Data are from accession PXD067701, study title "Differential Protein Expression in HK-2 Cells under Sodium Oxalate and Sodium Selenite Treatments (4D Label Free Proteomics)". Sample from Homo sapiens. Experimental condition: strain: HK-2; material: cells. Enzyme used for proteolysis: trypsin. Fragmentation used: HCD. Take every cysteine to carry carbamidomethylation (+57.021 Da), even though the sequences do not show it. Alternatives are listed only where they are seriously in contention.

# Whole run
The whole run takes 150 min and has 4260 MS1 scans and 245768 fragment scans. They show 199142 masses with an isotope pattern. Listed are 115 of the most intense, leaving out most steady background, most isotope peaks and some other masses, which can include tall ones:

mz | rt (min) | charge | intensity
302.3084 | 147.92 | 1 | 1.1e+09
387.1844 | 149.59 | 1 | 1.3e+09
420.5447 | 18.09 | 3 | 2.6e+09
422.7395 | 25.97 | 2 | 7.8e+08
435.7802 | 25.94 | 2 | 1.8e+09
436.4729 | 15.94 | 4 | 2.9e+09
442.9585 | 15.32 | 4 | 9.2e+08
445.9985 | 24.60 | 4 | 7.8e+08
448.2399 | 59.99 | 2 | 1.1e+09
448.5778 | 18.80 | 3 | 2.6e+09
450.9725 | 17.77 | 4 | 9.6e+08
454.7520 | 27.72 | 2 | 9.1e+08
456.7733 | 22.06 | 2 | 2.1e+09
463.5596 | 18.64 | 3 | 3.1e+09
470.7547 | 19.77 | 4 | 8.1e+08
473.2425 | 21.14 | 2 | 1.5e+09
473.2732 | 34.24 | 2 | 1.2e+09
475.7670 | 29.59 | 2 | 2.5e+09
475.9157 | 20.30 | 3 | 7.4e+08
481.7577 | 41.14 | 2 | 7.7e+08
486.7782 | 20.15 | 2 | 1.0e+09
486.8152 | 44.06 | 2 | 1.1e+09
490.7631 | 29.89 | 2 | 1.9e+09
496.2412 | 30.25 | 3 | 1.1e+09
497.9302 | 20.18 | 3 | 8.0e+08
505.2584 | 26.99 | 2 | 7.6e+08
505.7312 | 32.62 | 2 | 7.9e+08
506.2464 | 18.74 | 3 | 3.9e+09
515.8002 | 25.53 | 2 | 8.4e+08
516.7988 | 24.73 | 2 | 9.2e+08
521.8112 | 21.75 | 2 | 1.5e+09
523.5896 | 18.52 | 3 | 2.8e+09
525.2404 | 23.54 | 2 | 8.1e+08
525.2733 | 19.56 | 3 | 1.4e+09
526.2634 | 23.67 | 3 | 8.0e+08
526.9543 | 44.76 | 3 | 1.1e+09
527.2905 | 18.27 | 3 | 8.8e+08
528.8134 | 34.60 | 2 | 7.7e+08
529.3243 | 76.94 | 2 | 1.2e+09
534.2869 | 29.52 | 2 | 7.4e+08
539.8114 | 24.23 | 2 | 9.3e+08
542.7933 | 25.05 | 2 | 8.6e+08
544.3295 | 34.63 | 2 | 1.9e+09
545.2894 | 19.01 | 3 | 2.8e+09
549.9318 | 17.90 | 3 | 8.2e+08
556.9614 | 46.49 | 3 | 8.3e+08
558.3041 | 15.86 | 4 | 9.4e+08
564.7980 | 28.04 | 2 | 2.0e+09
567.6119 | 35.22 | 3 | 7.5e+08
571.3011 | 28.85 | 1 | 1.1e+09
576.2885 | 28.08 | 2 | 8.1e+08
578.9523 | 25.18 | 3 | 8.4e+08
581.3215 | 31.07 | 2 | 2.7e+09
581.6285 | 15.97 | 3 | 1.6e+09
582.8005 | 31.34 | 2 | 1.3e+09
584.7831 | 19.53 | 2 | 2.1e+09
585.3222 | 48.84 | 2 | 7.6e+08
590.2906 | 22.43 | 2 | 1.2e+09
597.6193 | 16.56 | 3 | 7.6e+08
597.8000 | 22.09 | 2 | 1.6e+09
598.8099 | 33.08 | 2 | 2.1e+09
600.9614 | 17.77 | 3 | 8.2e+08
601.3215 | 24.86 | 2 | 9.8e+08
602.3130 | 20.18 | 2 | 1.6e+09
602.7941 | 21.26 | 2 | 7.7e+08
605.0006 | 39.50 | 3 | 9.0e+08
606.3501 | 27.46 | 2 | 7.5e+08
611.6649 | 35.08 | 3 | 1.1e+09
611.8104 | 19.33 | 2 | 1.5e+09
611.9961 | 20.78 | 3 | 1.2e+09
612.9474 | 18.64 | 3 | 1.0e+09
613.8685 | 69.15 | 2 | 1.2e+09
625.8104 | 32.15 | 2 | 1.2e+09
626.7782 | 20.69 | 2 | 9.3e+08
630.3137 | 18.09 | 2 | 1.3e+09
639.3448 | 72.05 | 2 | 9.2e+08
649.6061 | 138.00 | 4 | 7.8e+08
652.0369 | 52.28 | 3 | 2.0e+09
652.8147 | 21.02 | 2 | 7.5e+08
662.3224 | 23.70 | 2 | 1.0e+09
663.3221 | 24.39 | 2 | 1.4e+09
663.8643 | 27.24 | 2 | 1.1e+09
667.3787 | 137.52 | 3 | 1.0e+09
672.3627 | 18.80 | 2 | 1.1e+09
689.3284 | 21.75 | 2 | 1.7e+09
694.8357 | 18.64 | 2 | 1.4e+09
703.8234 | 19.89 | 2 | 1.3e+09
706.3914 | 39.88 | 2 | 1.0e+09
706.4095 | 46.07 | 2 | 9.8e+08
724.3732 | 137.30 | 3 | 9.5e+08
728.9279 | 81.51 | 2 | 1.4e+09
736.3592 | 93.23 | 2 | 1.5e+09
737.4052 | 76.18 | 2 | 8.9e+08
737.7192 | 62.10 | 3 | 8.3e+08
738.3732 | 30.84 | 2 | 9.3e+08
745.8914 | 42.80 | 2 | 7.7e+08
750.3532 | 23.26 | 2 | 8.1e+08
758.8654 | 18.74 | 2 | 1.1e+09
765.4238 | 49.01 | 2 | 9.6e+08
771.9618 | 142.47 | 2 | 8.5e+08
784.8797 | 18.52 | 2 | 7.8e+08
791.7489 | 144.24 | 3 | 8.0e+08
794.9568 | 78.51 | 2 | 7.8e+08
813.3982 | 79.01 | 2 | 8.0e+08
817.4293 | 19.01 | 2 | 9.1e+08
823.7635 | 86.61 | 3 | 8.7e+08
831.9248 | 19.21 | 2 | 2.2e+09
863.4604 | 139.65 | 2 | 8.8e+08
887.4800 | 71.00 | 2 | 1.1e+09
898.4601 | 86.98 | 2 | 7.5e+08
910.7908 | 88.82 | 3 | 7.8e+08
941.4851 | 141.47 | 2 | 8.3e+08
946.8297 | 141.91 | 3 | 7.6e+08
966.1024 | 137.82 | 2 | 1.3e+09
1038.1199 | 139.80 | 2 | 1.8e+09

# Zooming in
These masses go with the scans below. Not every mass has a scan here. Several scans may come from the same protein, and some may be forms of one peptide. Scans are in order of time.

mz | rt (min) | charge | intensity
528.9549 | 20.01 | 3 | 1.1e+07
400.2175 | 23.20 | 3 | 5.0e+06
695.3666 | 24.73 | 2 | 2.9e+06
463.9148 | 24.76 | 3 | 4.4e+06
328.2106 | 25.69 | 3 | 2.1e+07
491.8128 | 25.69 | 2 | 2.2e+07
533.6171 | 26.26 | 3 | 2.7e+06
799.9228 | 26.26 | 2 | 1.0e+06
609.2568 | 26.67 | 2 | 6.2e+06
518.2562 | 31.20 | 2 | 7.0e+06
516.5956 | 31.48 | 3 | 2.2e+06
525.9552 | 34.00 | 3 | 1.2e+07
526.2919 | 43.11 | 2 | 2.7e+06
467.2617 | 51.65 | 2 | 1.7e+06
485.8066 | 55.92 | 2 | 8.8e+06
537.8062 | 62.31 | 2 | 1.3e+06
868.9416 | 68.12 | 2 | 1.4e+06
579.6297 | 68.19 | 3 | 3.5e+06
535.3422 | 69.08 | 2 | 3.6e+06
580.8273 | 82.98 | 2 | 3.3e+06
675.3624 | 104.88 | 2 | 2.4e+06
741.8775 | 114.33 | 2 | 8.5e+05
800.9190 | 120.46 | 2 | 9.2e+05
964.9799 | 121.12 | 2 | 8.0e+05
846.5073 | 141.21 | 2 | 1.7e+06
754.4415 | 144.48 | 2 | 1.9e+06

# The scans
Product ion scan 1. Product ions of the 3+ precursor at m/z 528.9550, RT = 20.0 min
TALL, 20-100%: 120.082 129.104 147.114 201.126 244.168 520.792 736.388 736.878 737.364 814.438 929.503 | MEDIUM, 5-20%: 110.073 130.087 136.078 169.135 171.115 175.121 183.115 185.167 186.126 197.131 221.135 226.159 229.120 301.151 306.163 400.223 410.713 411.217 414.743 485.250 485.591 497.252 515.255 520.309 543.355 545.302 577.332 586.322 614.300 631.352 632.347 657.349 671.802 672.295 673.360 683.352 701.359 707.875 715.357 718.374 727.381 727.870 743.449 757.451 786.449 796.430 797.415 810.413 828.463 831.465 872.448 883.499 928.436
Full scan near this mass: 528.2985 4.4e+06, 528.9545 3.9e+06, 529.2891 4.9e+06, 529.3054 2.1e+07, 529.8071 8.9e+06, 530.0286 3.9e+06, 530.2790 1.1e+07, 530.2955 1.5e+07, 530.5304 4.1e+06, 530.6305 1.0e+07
Annotation: 171.115 [b2], 175.121 [y1], 244.168 [a3], 485.250 [b9++], 520.309 [y10++], 545.302 [y5], 577.332 [y11++], 657.349 [y12++], 673.360 [y7], 707.875 [y13++], 727.381 [y14-H2O++], 727.870 [y14-NH3++], 736.388 [y14++], 786.449 [y8], 883.499 [y9]
Top candidate: IGTCNRPLGAGEALR
Reliability: 99%
Source protein: Spermatid perinuclear RNA-binding protein (STRBP, Q96SI9)

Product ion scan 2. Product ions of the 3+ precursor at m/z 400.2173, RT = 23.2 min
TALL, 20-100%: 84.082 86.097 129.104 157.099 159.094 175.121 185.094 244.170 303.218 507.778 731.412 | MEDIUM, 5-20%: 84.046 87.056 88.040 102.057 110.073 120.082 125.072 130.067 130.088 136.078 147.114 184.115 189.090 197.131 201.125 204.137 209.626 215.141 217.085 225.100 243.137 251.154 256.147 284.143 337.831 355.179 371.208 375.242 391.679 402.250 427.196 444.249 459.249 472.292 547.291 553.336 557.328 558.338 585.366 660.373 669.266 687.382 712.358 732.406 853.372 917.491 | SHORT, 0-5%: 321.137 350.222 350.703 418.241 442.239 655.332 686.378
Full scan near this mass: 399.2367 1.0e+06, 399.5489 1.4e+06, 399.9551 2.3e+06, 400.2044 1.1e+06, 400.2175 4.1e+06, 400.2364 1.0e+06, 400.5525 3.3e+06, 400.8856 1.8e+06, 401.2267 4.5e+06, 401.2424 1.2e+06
Annotation: 84.046 [Imm-E-H2O], 84.082 [Imm-K-NH3], 86.097 [Imm-L/I], 88.040 [Imm-D], 102.057 [Imm-E], 157.099 [a2], 159.094 [Imm-W], 175.121 [y1], 185.094 [b2], 209.626 [y3++], 215.141 [int(LE-CO)], 243.137 [int(LE)], 256.147 [int(PW-CO)], 284.143 [int(PW)], 303.218 [y2], 355.179 [int(PWA)], 371.208 [y9+++], 418.241 [y3], 459.249 [y7++], 507.778 [y8++], 547.291 [y4], 660.373 [y5], 731.412 [y6], 917.491 [y7]
Top candidate: SPPWALEDKR
Reliability: 99%
Source protein: Pleckstrin homology domain-containing family A member 6 (PLEKHA6, Q9Y2H5)

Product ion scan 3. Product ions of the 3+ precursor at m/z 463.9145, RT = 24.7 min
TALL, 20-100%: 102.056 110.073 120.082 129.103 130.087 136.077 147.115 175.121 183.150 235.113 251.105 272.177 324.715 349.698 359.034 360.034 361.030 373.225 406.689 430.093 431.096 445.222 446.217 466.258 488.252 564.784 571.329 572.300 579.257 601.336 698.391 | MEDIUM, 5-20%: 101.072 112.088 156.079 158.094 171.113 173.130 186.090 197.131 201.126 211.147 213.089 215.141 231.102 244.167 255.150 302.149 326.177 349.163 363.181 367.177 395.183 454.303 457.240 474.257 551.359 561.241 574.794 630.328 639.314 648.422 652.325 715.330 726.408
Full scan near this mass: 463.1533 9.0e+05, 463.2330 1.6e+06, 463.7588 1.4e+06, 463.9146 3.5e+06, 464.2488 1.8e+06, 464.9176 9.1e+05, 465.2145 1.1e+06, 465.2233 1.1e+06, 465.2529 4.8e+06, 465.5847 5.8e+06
Annotation: 101.072 [Imm-Q], 110.073 [Imm-H], 112.088 [Imm-R-NH3], 158.094 [y1-NH3], 175.121 [y1], 213.089 [b2], 255.150 [y2-NH3], 272.177 [y2], 326.177 [int(PLD)], 349.163 [int(HQT-H2O)], 349.698 [y6++], 363.181 [int(PHQ)], 367.177 [int(HQT)], 373.225 [y3], 488.252 [y4], 561.241 [b5-H2O], 579.257 [b5], 601.336 [y5], 698.391 [y6]
Top candidate: DPHQTLPLDTPR
Reliability: 99%
Source protein: Pleckstrin homology domain-containing family A member 6 (PLEKHA6, Q9Y2H5)

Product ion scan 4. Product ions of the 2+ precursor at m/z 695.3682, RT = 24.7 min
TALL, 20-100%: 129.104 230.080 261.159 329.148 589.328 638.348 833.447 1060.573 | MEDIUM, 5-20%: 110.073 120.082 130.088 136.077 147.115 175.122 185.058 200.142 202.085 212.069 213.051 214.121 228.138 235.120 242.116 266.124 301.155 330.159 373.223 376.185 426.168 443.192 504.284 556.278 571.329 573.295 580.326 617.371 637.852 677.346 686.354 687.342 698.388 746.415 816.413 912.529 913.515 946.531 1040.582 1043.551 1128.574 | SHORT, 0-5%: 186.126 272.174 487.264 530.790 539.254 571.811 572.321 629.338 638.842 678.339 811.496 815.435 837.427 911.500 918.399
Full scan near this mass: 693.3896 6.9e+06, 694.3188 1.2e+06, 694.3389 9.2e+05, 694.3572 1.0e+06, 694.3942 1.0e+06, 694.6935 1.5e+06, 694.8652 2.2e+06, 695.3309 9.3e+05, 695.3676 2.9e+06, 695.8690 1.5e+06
Same neutral mass as scan 3, at another charge and at about the same time. Recurring here: that scan's y1, y2, y3 and y6.
Annotation: 110.073 [Imm-H], 175.122 [y1], 272.174 [y2], 373.223 [y3], 580.326 [y10-H2O++], 589.328 [y10++], 629.338 [y11-NH3++], 637.852 [y11++], 638.348 [y11++ isotope], 686.354 [precursor-H2O++], 698.388 [y6], 912.529 [y8], 1040.582 [y9]
Top candidate: DPHQTLPLDTPR
Reliability: 99%
Source protein: Pleckstrin homology domain-containing family A member 6 (PLEKHA6, Q9Y2H5)

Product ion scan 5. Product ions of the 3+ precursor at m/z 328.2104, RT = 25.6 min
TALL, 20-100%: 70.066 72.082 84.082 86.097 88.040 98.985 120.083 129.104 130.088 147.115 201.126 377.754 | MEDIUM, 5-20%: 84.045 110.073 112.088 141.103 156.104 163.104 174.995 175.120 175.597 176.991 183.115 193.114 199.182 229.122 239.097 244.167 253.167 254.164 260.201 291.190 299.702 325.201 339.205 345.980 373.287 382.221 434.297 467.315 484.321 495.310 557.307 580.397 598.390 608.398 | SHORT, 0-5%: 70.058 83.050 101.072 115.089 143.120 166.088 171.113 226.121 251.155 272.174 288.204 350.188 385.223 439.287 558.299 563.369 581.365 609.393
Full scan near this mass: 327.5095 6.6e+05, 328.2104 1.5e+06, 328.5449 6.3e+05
Annotation: 70.066 [Imm-P], 84.045 [Imm-Q-NH3], 84.082 [Imm-K-NH3], 86.097 [Imm-L/I], 88.040 [a1], 101.072 [Imm-Q], 112.088 [Imm-R-NH3], 129.104 [y1-H2O], 130.088 [y1-NH3], 147.115 [y1], 193.114 [b3++], 201.126 [a2], 226.121 [int(PQ)], 229.122 [b2], 254.164 [int(RP)], 260.201 [y2], 291.190 [y5-NH3++], 299.702 [y5++], 339.205 [int(PQL)], 373.287 [y3], 377.754 [y6++], 382.221 [int(RPQ)], 385.223 [b3], 434.297 [y7++], 484.321 [y4-NH3], 495.310 [int(IRPQ)], 581.365 [y5-NH3], 598.390 [y5]
Top candidate: DIRPQLLK
Reliability: 99%
Source protein: Heterochromatin protein 1-binding protein 3 (HP1BP3, Q5SSJ5)

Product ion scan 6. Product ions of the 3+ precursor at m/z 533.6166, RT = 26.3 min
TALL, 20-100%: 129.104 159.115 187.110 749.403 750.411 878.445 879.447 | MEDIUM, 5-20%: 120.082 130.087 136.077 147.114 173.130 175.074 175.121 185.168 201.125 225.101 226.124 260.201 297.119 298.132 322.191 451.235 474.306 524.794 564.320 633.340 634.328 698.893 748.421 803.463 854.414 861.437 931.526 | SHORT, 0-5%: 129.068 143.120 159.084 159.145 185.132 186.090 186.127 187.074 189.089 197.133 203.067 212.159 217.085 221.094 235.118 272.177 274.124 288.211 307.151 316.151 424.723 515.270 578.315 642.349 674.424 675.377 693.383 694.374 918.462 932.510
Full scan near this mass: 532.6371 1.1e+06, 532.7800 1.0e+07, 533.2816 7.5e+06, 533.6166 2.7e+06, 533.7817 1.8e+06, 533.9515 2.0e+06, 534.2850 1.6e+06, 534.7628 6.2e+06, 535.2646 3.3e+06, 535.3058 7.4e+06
Annotation: 175.074 [a2], 175.121 [y1], 203.067 [b2], 316.151 [b3], 474.306 [y4], 578.315 [y10++], 633.340 [y11-H2O++], 642.349 [y11++], 674.424 [y6], 698.893 [y12++], 803.463 [y7], 931.526 [y8]
Top candidate: DSIQSHQESLSVLR
Reliability: 90%
Source protein: Fanconi anemia group I protein (FANCI, Q9NVI1)

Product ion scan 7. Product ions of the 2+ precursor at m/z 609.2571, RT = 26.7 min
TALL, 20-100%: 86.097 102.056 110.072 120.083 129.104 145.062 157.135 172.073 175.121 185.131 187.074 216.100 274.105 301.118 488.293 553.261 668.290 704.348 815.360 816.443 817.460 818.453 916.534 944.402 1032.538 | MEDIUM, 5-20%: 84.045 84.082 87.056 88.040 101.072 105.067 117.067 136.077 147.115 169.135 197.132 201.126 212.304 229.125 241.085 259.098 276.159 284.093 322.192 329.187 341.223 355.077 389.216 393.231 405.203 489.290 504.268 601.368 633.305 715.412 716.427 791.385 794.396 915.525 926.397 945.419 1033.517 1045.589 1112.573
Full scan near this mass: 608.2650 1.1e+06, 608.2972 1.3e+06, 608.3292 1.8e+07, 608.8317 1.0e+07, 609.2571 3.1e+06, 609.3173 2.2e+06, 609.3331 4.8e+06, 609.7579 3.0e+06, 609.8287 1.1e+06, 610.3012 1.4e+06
Annotation: 84.045 [Imm-E-H2O], 88.040 [Imm-D], 102.056 [Imm-E], 117.067 [a2], 120.083 [Imm-F], 145.062 [b2], 175.121 [y1], 274.105 [b3], 322.192 [y2], 393.231 [y3], 553.261 [y4], 668.290 [y5], 815.360 [y6], 926.397 [y7-H2O], 944.402 [y7]
Top candidate: SGEEFDCAFR
Reliability: 99%
Source protein: RNA cytosine C(5)-methyltransferase NSUN2 (NSUN2, Q08J23)

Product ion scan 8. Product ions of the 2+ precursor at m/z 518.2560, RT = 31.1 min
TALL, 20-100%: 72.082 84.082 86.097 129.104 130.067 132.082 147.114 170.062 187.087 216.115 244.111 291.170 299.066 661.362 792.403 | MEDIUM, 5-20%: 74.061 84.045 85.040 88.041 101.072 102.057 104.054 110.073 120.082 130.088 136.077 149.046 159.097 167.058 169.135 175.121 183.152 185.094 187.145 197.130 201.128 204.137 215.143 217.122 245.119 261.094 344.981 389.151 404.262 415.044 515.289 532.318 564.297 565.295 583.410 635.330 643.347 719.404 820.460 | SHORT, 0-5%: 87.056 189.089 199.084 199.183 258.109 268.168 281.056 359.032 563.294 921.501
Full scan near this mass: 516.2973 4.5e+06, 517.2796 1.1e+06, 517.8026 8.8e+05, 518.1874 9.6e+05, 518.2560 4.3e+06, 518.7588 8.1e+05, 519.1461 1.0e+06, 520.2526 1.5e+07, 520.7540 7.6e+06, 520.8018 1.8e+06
Annotation: 84.045 [Imm-E-H2O], 84.082 [Imm-K-NH3], 86.097 [Imm-L/I], 101.072 [Imm-Q], 102.057 [Imm-E], 104.054 [Imm-M], 129.104 [y1-H2O], 130.088 [y1-NH3], 147.114 [y1], 159.097 [Imm-W], 201.128 [int(IS)], 204.137 [y2], 216.115 [a2], 244.111 [b2], 261.094 [int(ME)], 291.170 [y3], 404.262 [y4], 515.289 [y5-NH3], 532.318 [y5], 643.347 [y6-H2O], 661.362 [y6], 792.403 [y7]
Top candidate: GWMEQISGK
Reliability: 99%
Source protein: Heterochromatin protein 1-binding protein 3 (HP1BP3, Q5SSJ5)

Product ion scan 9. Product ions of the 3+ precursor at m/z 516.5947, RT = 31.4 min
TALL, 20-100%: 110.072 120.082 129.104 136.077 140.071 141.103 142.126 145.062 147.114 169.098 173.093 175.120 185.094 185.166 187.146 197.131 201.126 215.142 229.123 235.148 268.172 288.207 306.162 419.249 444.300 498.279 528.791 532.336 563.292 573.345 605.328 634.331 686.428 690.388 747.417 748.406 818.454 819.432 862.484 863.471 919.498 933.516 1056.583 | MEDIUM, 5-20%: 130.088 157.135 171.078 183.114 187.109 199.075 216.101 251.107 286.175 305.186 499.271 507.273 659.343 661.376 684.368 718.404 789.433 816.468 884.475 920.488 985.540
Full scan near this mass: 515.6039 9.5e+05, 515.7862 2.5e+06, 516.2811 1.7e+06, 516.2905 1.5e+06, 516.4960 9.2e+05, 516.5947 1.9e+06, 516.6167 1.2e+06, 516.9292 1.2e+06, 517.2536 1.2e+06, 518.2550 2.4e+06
Annotation: 110.072 [Imm-H], 129.104 [y1-H2O], 130.088 [y1-NH3], 136.077 [Imm-Y], 147.114 [y1], 605.328 [y7], 659.343 [y13++], 718.404 [y8], 789.433 [y9]
Top candidate: ETPYMHALAAAASSK
Reliability: 65%
Source protein: Guanidinoacetate N-methyltransferase (GAMT, Q14353), if the peptide is right

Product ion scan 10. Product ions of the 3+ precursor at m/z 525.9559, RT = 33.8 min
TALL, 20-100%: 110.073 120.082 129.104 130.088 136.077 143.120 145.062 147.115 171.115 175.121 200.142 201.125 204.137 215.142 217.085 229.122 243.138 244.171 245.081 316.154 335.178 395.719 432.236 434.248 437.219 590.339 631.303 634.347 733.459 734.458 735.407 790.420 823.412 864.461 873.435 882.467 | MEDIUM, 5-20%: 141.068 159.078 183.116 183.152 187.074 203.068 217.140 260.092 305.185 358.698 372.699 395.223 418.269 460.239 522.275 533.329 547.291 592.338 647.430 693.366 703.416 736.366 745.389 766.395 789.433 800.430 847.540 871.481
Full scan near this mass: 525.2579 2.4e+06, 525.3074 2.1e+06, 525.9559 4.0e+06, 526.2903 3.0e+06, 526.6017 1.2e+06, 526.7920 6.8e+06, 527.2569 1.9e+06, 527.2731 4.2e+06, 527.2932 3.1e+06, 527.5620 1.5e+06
Annotation: 110.073 [Imm-H], 129.104 [y1-H2O], 130.088 [y1-NH3], 147.115 [y1], 200.142 [a2], 204.137 [y2], 316.154 [b5++], 335.178 [y3], 372.699 [b6++], 434.248 [y4], 437.219 [b7++], 522.275 [b9++], 590.339 [y6], 631.303 [b5], 703.416 [y7], 873.435 [b7]
Top candidate: NLHHELELGVVMGK
Reliability: 99%
Source protein: Oxaloacetate tautomerase FAHD1, mitochondrial (FAHD1, Q6P587)

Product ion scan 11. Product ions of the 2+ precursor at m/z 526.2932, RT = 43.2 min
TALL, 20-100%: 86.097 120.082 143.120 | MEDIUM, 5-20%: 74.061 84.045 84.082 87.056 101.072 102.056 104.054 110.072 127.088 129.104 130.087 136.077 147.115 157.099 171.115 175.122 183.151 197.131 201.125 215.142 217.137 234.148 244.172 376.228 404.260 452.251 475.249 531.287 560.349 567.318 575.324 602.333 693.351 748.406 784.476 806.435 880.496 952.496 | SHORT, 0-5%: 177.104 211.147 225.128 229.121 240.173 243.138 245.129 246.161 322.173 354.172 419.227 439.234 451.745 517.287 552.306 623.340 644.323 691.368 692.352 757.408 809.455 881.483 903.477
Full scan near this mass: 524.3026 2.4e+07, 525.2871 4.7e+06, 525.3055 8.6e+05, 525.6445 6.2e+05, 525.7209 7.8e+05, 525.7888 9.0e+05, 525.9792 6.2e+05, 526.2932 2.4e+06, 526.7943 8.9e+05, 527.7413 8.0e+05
Annotation: 84.082 [Imm-K-NH3], 86.097 [Imm-L/I], 104.054 [Imm-M], 120.082 [Imm-F], 129.104 [a2], 130.087 [y1-NH3], 147.115 [y1], 157.099 [b2], 234.148 [y2], 376.228 [y4], 439.234 [y9-H2O++], 517.287 [precursor-H2O++], 560.349 [y6], 691.368 [y7], 748.406 [y8], 952.496 [y10]
Top candidate: VGFGMAIAASK
Reliability: 85%
Source protein: Guanidinoacetate N-methyltransferase (GAMT, Q14353)

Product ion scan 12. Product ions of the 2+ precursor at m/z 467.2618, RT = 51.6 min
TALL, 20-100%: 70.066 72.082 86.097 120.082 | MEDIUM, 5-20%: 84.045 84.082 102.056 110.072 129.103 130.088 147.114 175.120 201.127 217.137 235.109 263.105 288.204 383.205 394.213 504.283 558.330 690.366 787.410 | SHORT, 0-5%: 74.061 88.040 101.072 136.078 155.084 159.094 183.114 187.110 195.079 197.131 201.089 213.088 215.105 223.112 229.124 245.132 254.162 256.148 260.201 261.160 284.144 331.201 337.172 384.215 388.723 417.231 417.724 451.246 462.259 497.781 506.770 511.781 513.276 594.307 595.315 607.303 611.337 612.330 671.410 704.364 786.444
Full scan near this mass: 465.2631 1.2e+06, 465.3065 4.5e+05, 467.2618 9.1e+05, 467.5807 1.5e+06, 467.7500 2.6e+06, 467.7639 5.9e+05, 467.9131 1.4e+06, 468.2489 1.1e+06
Annotation: 70.066 [Imm-P], 84.082 [Imm-K-NH3], 86.097 [Imm-L/I], 88.040 [Imm-D], 120.082 [Imm-F], 129.103 [y1-H2O], 130.088 [y1-NH3], 147.114 [y1], 235.109 [a2], 261.160 [y2], 263.105 [b2], 558.330 [y5], 671.410 [y6], 786.444 [y7], 787.410 [b7]
Top candidate: FDLPSLNK
Reliability: 65%
Source protein: GDP-fucose protein O-fucosyltransferase 2 (POFUT2, Q9Y2G5), if the peptide is right

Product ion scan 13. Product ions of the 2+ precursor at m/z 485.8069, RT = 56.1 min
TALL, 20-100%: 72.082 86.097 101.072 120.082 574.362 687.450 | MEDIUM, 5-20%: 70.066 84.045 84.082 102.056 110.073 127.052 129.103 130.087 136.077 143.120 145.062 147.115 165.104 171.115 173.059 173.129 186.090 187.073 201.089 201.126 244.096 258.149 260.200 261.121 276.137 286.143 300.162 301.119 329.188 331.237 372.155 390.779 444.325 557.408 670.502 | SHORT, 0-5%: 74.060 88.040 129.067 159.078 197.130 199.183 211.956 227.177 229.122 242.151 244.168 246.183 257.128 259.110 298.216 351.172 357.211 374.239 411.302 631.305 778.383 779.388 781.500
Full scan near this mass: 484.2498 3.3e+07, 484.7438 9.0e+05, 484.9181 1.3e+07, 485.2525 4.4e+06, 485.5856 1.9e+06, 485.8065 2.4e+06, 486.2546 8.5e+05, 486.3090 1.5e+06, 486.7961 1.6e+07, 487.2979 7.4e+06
Annotation: 84.045 [Imm-Q-NH3], 84.082 [Imm-K-NH3], 86.097 [Imm-L/I], 88.040 [Imm-D], 101.072 [Imm-Q], 129.103 [y1-H2O], 130.087 [y1-NH3], 145.062 [a2], 147.115 [y1], 173.059 [b2], 260.200 [y2], 298.216 [int(LLA)], 301.119 [b3], 331.237 [y3], 411.302 [int(ILLA)], 444.325 [y4], 557.408 [y5], 670.502 [y6]
Top candidate: GDQILLAIK
Reliability: 99%
Source protein: Large ribosomal subunit protein uL14m (MRPL14, Q6P1L8)

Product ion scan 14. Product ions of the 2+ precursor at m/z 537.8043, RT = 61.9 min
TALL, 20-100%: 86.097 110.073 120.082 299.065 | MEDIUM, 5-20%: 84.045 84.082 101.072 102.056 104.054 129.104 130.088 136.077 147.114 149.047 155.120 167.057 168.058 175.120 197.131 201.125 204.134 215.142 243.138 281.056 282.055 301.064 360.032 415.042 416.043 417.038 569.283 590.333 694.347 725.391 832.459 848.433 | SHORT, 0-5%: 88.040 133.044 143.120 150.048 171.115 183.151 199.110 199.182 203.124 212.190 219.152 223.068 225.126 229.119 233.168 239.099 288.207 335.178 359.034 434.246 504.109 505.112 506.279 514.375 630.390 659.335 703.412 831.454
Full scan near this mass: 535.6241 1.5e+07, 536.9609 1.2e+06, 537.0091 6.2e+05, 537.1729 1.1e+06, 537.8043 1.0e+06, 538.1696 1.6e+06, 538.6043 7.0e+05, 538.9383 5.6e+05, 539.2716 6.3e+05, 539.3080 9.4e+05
Against scan 10, the neutral mass is about 501.25 Da lighter. The peaks in common include that scan's y1, y2, y3, y4, y6 and y7.
Annotation: 84.045 [Imm-E-H2O], 84.082 [Imm-K-NH3], 86.097 [Imm-L/I], 102.056 [a1], 104.054 [Imm-M], 129.104 [y1-H2O], 130.088 [y1-NH3], 147.114 [y1], 204.134 [y2], 215.142 [a2], 225.126 [b2-H2O], 243.138 [b2], 335.178 [y3], 434.246 [y4], 590.333 [y6], 703.412 [y7], 832.459 [y8]
Top candidate: ELELGVVMGK
Reliability: 90%
Source protein: Oxaloacetate tautomerase FAHD1, mitochondrial (FAHD1, Q6P587)

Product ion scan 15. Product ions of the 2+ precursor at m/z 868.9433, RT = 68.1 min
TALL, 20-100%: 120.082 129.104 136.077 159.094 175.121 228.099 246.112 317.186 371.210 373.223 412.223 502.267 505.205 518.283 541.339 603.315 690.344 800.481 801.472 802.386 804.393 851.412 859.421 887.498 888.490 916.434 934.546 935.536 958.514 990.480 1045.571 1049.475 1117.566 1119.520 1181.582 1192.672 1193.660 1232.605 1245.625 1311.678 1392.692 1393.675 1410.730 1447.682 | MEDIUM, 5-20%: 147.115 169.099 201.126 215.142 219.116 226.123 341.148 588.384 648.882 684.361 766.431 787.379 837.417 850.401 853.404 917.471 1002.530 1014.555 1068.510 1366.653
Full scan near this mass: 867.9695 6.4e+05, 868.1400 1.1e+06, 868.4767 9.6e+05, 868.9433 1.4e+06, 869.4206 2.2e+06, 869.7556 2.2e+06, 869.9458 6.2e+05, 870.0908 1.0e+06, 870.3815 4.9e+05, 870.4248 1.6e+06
Annotation: 120.082 [Imm-F], 129.104 [y1-H2O], 147.115 [y1], 228.099 [b3-H2O], 246.112 [b3], 371.210 [y3], 518.283 [y4], 787.379 [b14-NH3++], 1002.530 [y8], 1117.566 [y9], 1245.625 [y10], 1366.653 [b12], 1392.692 [y11]
Top candidate: STGVFQDEELLFSHK
Reliability: 99%
Source protein: WASH complex subunit 2A (WASHC2A, Q641Q2) (or a close relative)

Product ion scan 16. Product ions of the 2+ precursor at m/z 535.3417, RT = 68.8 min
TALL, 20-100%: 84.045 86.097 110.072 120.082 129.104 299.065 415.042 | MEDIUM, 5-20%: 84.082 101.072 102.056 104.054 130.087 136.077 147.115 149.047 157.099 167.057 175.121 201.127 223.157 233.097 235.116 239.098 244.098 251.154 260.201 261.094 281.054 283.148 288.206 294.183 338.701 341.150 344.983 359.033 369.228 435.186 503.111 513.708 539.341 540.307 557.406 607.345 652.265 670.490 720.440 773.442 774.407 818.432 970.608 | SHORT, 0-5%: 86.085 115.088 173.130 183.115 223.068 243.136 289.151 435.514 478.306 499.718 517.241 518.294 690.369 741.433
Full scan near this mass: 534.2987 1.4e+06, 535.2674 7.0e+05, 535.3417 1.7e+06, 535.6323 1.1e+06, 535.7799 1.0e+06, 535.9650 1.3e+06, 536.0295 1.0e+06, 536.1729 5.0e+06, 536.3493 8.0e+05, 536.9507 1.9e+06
Relative to scan 13, this peptide measures about 99.07 Da heavier. The peaks in common include that scan's y1, y2, y5 and y6.
Annotation: 84.045 [Imm-Q-NH3], 84.082 [Imm-K-NH3], 86.097 [Imm-L/I], 101.072 [Imm-Q], 129.104 [a2], 130.087 [y1-NH3], 147.115 [y1], 157.099 [b2], 260.201 [y2], 557.406 [y5], 670.490 [y6], 970.608 [y9]
Top candidate: VGDQILLAIK
Reliability: 99%
Source protein: Large ribosomal subunit protein uL14m (MRPL14, Q6P1L8)

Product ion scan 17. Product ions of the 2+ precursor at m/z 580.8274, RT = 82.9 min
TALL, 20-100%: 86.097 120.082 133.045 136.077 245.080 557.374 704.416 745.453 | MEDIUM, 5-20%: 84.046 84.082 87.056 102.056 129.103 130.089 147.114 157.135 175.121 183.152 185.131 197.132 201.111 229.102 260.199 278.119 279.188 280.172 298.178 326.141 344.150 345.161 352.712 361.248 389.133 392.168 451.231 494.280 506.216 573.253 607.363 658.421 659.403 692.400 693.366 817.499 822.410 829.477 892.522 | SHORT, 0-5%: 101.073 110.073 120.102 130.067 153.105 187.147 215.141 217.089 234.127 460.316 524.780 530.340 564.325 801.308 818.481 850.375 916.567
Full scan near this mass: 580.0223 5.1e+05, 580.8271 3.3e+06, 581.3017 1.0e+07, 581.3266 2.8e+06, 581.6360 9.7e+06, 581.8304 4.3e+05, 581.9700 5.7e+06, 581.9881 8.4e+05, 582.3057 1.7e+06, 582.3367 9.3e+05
Annotation: 84.046 [Imm-E-H2O], 86.097 [Imm-L/I], 102.056 [a1], 120.082 [Imm-F], 157.135 [int(LA-CO)], 175.121 [y1], 185.131 [int(LA)], 245.080 [b2], 326.141 [b3-H2O], 344.150 [b3], 352.712 [y6++], 494.280 [y4], 607.363 [y5], 704.416 [y6], 817.499 [y7], 916.567 [y8]
Top candidate: EDVLPLAFTR
Reliability: 99%
Source protein: Heterochromatin protein 1-binding protein 3 (HP1BP3, Q5SSJ5)

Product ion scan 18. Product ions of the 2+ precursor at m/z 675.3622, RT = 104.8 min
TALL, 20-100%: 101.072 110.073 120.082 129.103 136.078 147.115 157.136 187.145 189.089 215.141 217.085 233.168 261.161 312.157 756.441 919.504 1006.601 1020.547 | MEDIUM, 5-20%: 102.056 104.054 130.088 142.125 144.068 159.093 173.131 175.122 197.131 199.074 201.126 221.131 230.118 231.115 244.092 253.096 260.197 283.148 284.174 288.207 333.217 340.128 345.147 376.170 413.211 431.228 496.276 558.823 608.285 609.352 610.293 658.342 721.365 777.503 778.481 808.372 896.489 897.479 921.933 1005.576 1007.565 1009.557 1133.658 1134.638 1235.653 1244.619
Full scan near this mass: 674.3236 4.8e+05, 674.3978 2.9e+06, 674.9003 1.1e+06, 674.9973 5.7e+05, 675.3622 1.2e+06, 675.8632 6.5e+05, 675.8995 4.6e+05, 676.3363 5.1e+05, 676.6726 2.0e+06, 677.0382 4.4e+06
Annotation: 120.082 [Imm-F], 129.103 [y1-H2O], 130.088 [y1-NH3], 136.078 [Imm-Y], 147.115 [y1], 189.089 [a2], 199.074 [b2-H2O], 217.085 [b2], 312.157 [b3-H2O], 333.217 [y3], 413.211 [b4-H2O], 496.276 [y4], 756.441 [y6], 919.504 [y7], 1020.547 [y8], 1133.658 [y9]
Top candidate: DTLTYFIYSVK
Reliability: 99%
Source protein: Histone deacetylase complex subunit SAP30 (SAP30, O75446)

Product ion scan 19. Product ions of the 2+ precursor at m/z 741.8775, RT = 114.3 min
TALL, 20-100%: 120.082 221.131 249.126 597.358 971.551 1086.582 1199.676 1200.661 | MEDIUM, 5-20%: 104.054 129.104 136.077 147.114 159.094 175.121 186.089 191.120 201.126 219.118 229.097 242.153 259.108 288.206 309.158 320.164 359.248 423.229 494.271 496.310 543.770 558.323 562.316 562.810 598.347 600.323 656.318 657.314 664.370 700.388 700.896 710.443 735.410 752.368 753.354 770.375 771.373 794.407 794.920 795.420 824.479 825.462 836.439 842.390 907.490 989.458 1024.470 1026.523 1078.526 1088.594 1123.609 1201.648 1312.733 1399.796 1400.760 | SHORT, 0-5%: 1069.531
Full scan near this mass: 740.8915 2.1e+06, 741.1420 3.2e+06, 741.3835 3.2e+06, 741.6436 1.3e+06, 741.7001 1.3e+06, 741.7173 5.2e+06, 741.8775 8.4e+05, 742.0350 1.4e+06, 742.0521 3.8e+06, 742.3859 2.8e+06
Annotation: 120.082 [Imm-F], 129.104 [y1-H2O], 147.114 [y1], 159.094 [Imm-W], 558.323 [y5]
Top candidate: WSEFFDLPSLNK
Reliability: 25%
Source protein: GDP-fucose protein O-fucosyltransferase 2 (POFUT2, Q9Y2G5), if the peptide is right

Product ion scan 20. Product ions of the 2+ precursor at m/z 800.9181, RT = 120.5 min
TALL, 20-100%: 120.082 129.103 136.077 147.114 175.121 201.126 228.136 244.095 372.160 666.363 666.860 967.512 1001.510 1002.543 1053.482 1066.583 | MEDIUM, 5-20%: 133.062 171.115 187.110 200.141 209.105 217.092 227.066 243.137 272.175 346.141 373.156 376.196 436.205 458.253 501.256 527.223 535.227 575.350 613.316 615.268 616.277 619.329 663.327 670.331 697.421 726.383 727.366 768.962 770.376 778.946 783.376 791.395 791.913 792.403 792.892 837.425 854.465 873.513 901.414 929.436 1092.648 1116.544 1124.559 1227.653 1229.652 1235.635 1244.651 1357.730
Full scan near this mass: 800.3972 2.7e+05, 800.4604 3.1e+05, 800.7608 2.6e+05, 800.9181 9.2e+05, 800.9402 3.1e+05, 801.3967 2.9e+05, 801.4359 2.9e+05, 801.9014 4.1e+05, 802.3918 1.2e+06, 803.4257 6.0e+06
Annotation: 120.082 [Imm-F], 129.103 [y1-H2O], 136.077 [Imm-Y], 147.114 [y1], 227.066 [b2-NH3], 244.095 [b2], 616.277 [b5-H2O], 726.383 [y6], 791.913 [precursor-H2O++], 792.403 [precursor-NH3++], 837.425 [y7-NH3], 967.512 [y8], 1066.583 [y9], 1229.652 [y10], 1357.730 [y11]
Top candidate: DQQYVIQLTSMFK
Reliability: 99%
Source protein: Fanconi anemia group I protein (FANCI, Q9NVI1)

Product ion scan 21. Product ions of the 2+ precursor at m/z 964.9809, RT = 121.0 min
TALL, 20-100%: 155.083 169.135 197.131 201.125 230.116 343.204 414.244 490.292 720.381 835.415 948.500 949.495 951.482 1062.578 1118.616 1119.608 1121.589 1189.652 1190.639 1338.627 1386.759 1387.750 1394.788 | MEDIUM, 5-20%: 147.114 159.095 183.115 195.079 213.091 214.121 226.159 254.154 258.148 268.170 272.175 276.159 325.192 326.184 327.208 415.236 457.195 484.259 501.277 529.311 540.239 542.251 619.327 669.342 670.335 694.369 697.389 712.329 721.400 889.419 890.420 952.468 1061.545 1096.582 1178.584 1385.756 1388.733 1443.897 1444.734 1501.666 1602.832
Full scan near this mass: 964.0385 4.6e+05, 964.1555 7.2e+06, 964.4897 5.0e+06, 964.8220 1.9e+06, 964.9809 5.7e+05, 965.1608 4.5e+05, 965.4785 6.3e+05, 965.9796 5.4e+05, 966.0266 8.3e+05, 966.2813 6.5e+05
Annotation: 147.114 [y1], 159.095 [Imm-W], 214.121 [b3], 327.208 [b4], 951.482 [y8], 1178.584 [y10], 1338.627 [y11], 1501.666 [y12]
Top candidate: GGVLTYCNLTSWGELMK
Reliability: 65%
Source protein: Guanidinoacetate N-methyltransferase (GAMT, Q14353), if the peptide is right

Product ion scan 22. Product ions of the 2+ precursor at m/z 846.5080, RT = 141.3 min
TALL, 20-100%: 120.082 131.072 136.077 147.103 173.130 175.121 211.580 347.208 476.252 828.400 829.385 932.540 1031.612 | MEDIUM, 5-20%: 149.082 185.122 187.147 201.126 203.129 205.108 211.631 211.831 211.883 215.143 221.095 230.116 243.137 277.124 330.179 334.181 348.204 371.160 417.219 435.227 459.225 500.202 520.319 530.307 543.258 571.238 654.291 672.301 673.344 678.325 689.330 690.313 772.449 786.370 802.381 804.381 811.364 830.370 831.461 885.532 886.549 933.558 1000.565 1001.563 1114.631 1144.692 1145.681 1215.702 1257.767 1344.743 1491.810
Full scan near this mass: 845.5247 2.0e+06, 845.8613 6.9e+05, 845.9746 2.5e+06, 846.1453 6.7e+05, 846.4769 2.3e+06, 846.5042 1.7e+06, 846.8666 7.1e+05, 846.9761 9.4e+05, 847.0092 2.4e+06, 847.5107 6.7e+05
Annotation: 136.077 [Imm-Y], 221.095 [b2], 334.181 [b3], 417.219 [b4-H2O], 435.227 [b4], 530.307 [b5-H2O], 932.540 [y8], 1031.612 [y9], 1144.692 [y10], 1257.767 [y11]
Top candidate: YGLTLLVTTDLELIK
Reliability: 90%
Source protein: Mitotic spindle assembly checkpoint protein MAD2A (MAD2L1, Q13257)

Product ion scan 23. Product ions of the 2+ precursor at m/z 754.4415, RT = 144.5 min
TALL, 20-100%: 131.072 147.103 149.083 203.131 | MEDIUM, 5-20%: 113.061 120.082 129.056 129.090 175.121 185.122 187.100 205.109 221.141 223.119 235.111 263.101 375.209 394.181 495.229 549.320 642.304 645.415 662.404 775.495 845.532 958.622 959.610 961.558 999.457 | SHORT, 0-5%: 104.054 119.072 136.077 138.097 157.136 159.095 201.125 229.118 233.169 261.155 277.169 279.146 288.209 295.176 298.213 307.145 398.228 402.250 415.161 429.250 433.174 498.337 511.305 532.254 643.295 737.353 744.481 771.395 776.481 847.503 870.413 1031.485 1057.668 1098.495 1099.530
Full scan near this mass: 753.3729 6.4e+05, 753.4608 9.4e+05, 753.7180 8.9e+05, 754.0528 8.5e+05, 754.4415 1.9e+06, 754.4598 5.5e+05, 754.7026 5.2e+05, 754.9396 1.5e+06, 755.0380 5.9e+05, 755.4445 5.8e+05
Annotation: 120.082 [Imm-F], 175.121 [y1], 235.111 [a2], 263.101 [b2], 288.209 [y2], 433.174 [b4-H2O], 498.337 [y4], 532.254 [b5-H2O], 645.415 [y5], 744.481 [y6], 845.532 [y7], 958.622 [y8], 1057.668 [y9]
Top candidate: DFSTVLTVFPILR
Reliability: 98%
Source protein: Exocyst complex component 7 (EXOC7, Q9UPT5)

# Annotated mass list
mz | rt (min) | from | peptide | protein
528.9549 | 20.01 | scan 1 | IGTCNRPLGAGEALR | STRBP
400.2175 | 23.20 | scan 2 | SPPWALEDKR | PLEKHA6
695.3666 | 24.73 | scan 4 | DPHQTLPLDTPR | PLEKHA6
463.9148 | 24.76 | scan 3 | DPHQTLPLDTPR | PLEKHA6
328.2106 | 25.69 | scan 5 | DIRPQLLK | HP1BP3
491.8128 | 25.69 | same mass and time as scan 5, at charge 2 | DIRPQLLK | HP1BP3
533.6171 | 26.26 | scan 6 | DSIQSHQESLSVLR | FANCI
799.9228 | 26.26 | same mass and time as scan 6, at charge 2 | DSIQSHQESLSVLR | FANCI
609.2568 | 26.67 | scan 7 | SGEEFDCAFR | NSUN2
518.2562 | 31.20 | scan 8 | GWMEQISGK | HP1BP3
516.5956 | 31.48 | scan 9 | ETPYMHALAAAASSK (uncertain) | GAMT, if the peptide is right
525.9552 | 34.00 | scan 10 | NLHHELELGVVMGK | FAHD1
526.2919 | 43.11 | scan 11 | VGFGMAIAASK | GAMT
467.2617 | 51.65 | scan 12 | FDLPSLNK (uncertain) | POFUT2, if the peptide is right
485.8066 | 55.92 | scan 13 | GDQILLAIK | MRPL14
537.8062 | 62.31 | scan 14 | ELELGVVMGK | FAHD1
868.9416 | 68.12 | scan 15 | STGVFQDEELLFSHK | WASHC2A (or a close relative)
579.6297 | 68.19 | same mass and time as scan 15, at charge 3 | STGVFQDEELLFSHK | WASHC2A (or a close relative)
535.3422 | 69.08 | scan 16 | VGDQILLAIK | MRPL14
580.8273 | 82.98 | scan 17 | EDVLPLAFTR | HP1BP3
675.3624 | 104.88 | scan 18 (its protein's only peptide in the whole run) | DTLTYFIYSVK | SAP30 (rests on one peptide)
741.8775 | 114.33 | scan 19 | WSEFFDLPSLNK (only a guess) | POFUT2, if the peptide is right
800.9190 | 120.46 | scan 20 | DQQYVIQLTSMFK | FANCI
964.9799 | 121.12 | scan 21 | GGVLTYCNLTSWGELMK (uncertain) | GAMT, if the peptide is right
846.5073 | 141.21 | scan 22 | YGLTLLVTTDLELIK | MAD2L1
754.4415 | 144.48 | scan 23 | DFSTVLTVFPILR | EXOC7

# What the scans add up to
- Scans 2, 3 and 4: 2 peptides of Pleckstrin homology domain-containing family A member 6 (PLEKHA6, Q9Y2H5). These scans cover residues 384-393 and 735-746 of its 1048 residues.
- Scans 5, 8 and 17: 3 peptides of Heterochromatin protein 1-binding protein 3 (HP1BP3, Q5SSJ5). These scans cover residues 260-269, 295-302 and 395-403 of its 553 residues.
- Scans 6 and 20: 2 peptides of Fanconi anemia group I protein (FANCI, Q9NVI1). These scans cover residues 170-182 and 820-833 of its 1328 residues.
- Scans 10 and 14: 2 peptides of Oxaloacetate tautomerase FAHD1, mitochondrial (FAHD1, Q6P587). These scans cover residues 64-77 of its 221 residues.
- Scans 13 and 16: 2 peptides of Large ribosomal subunit protein uL14m (MRPL14, Q6P1L8). These scans cover residues 69-78 of its 145 residues.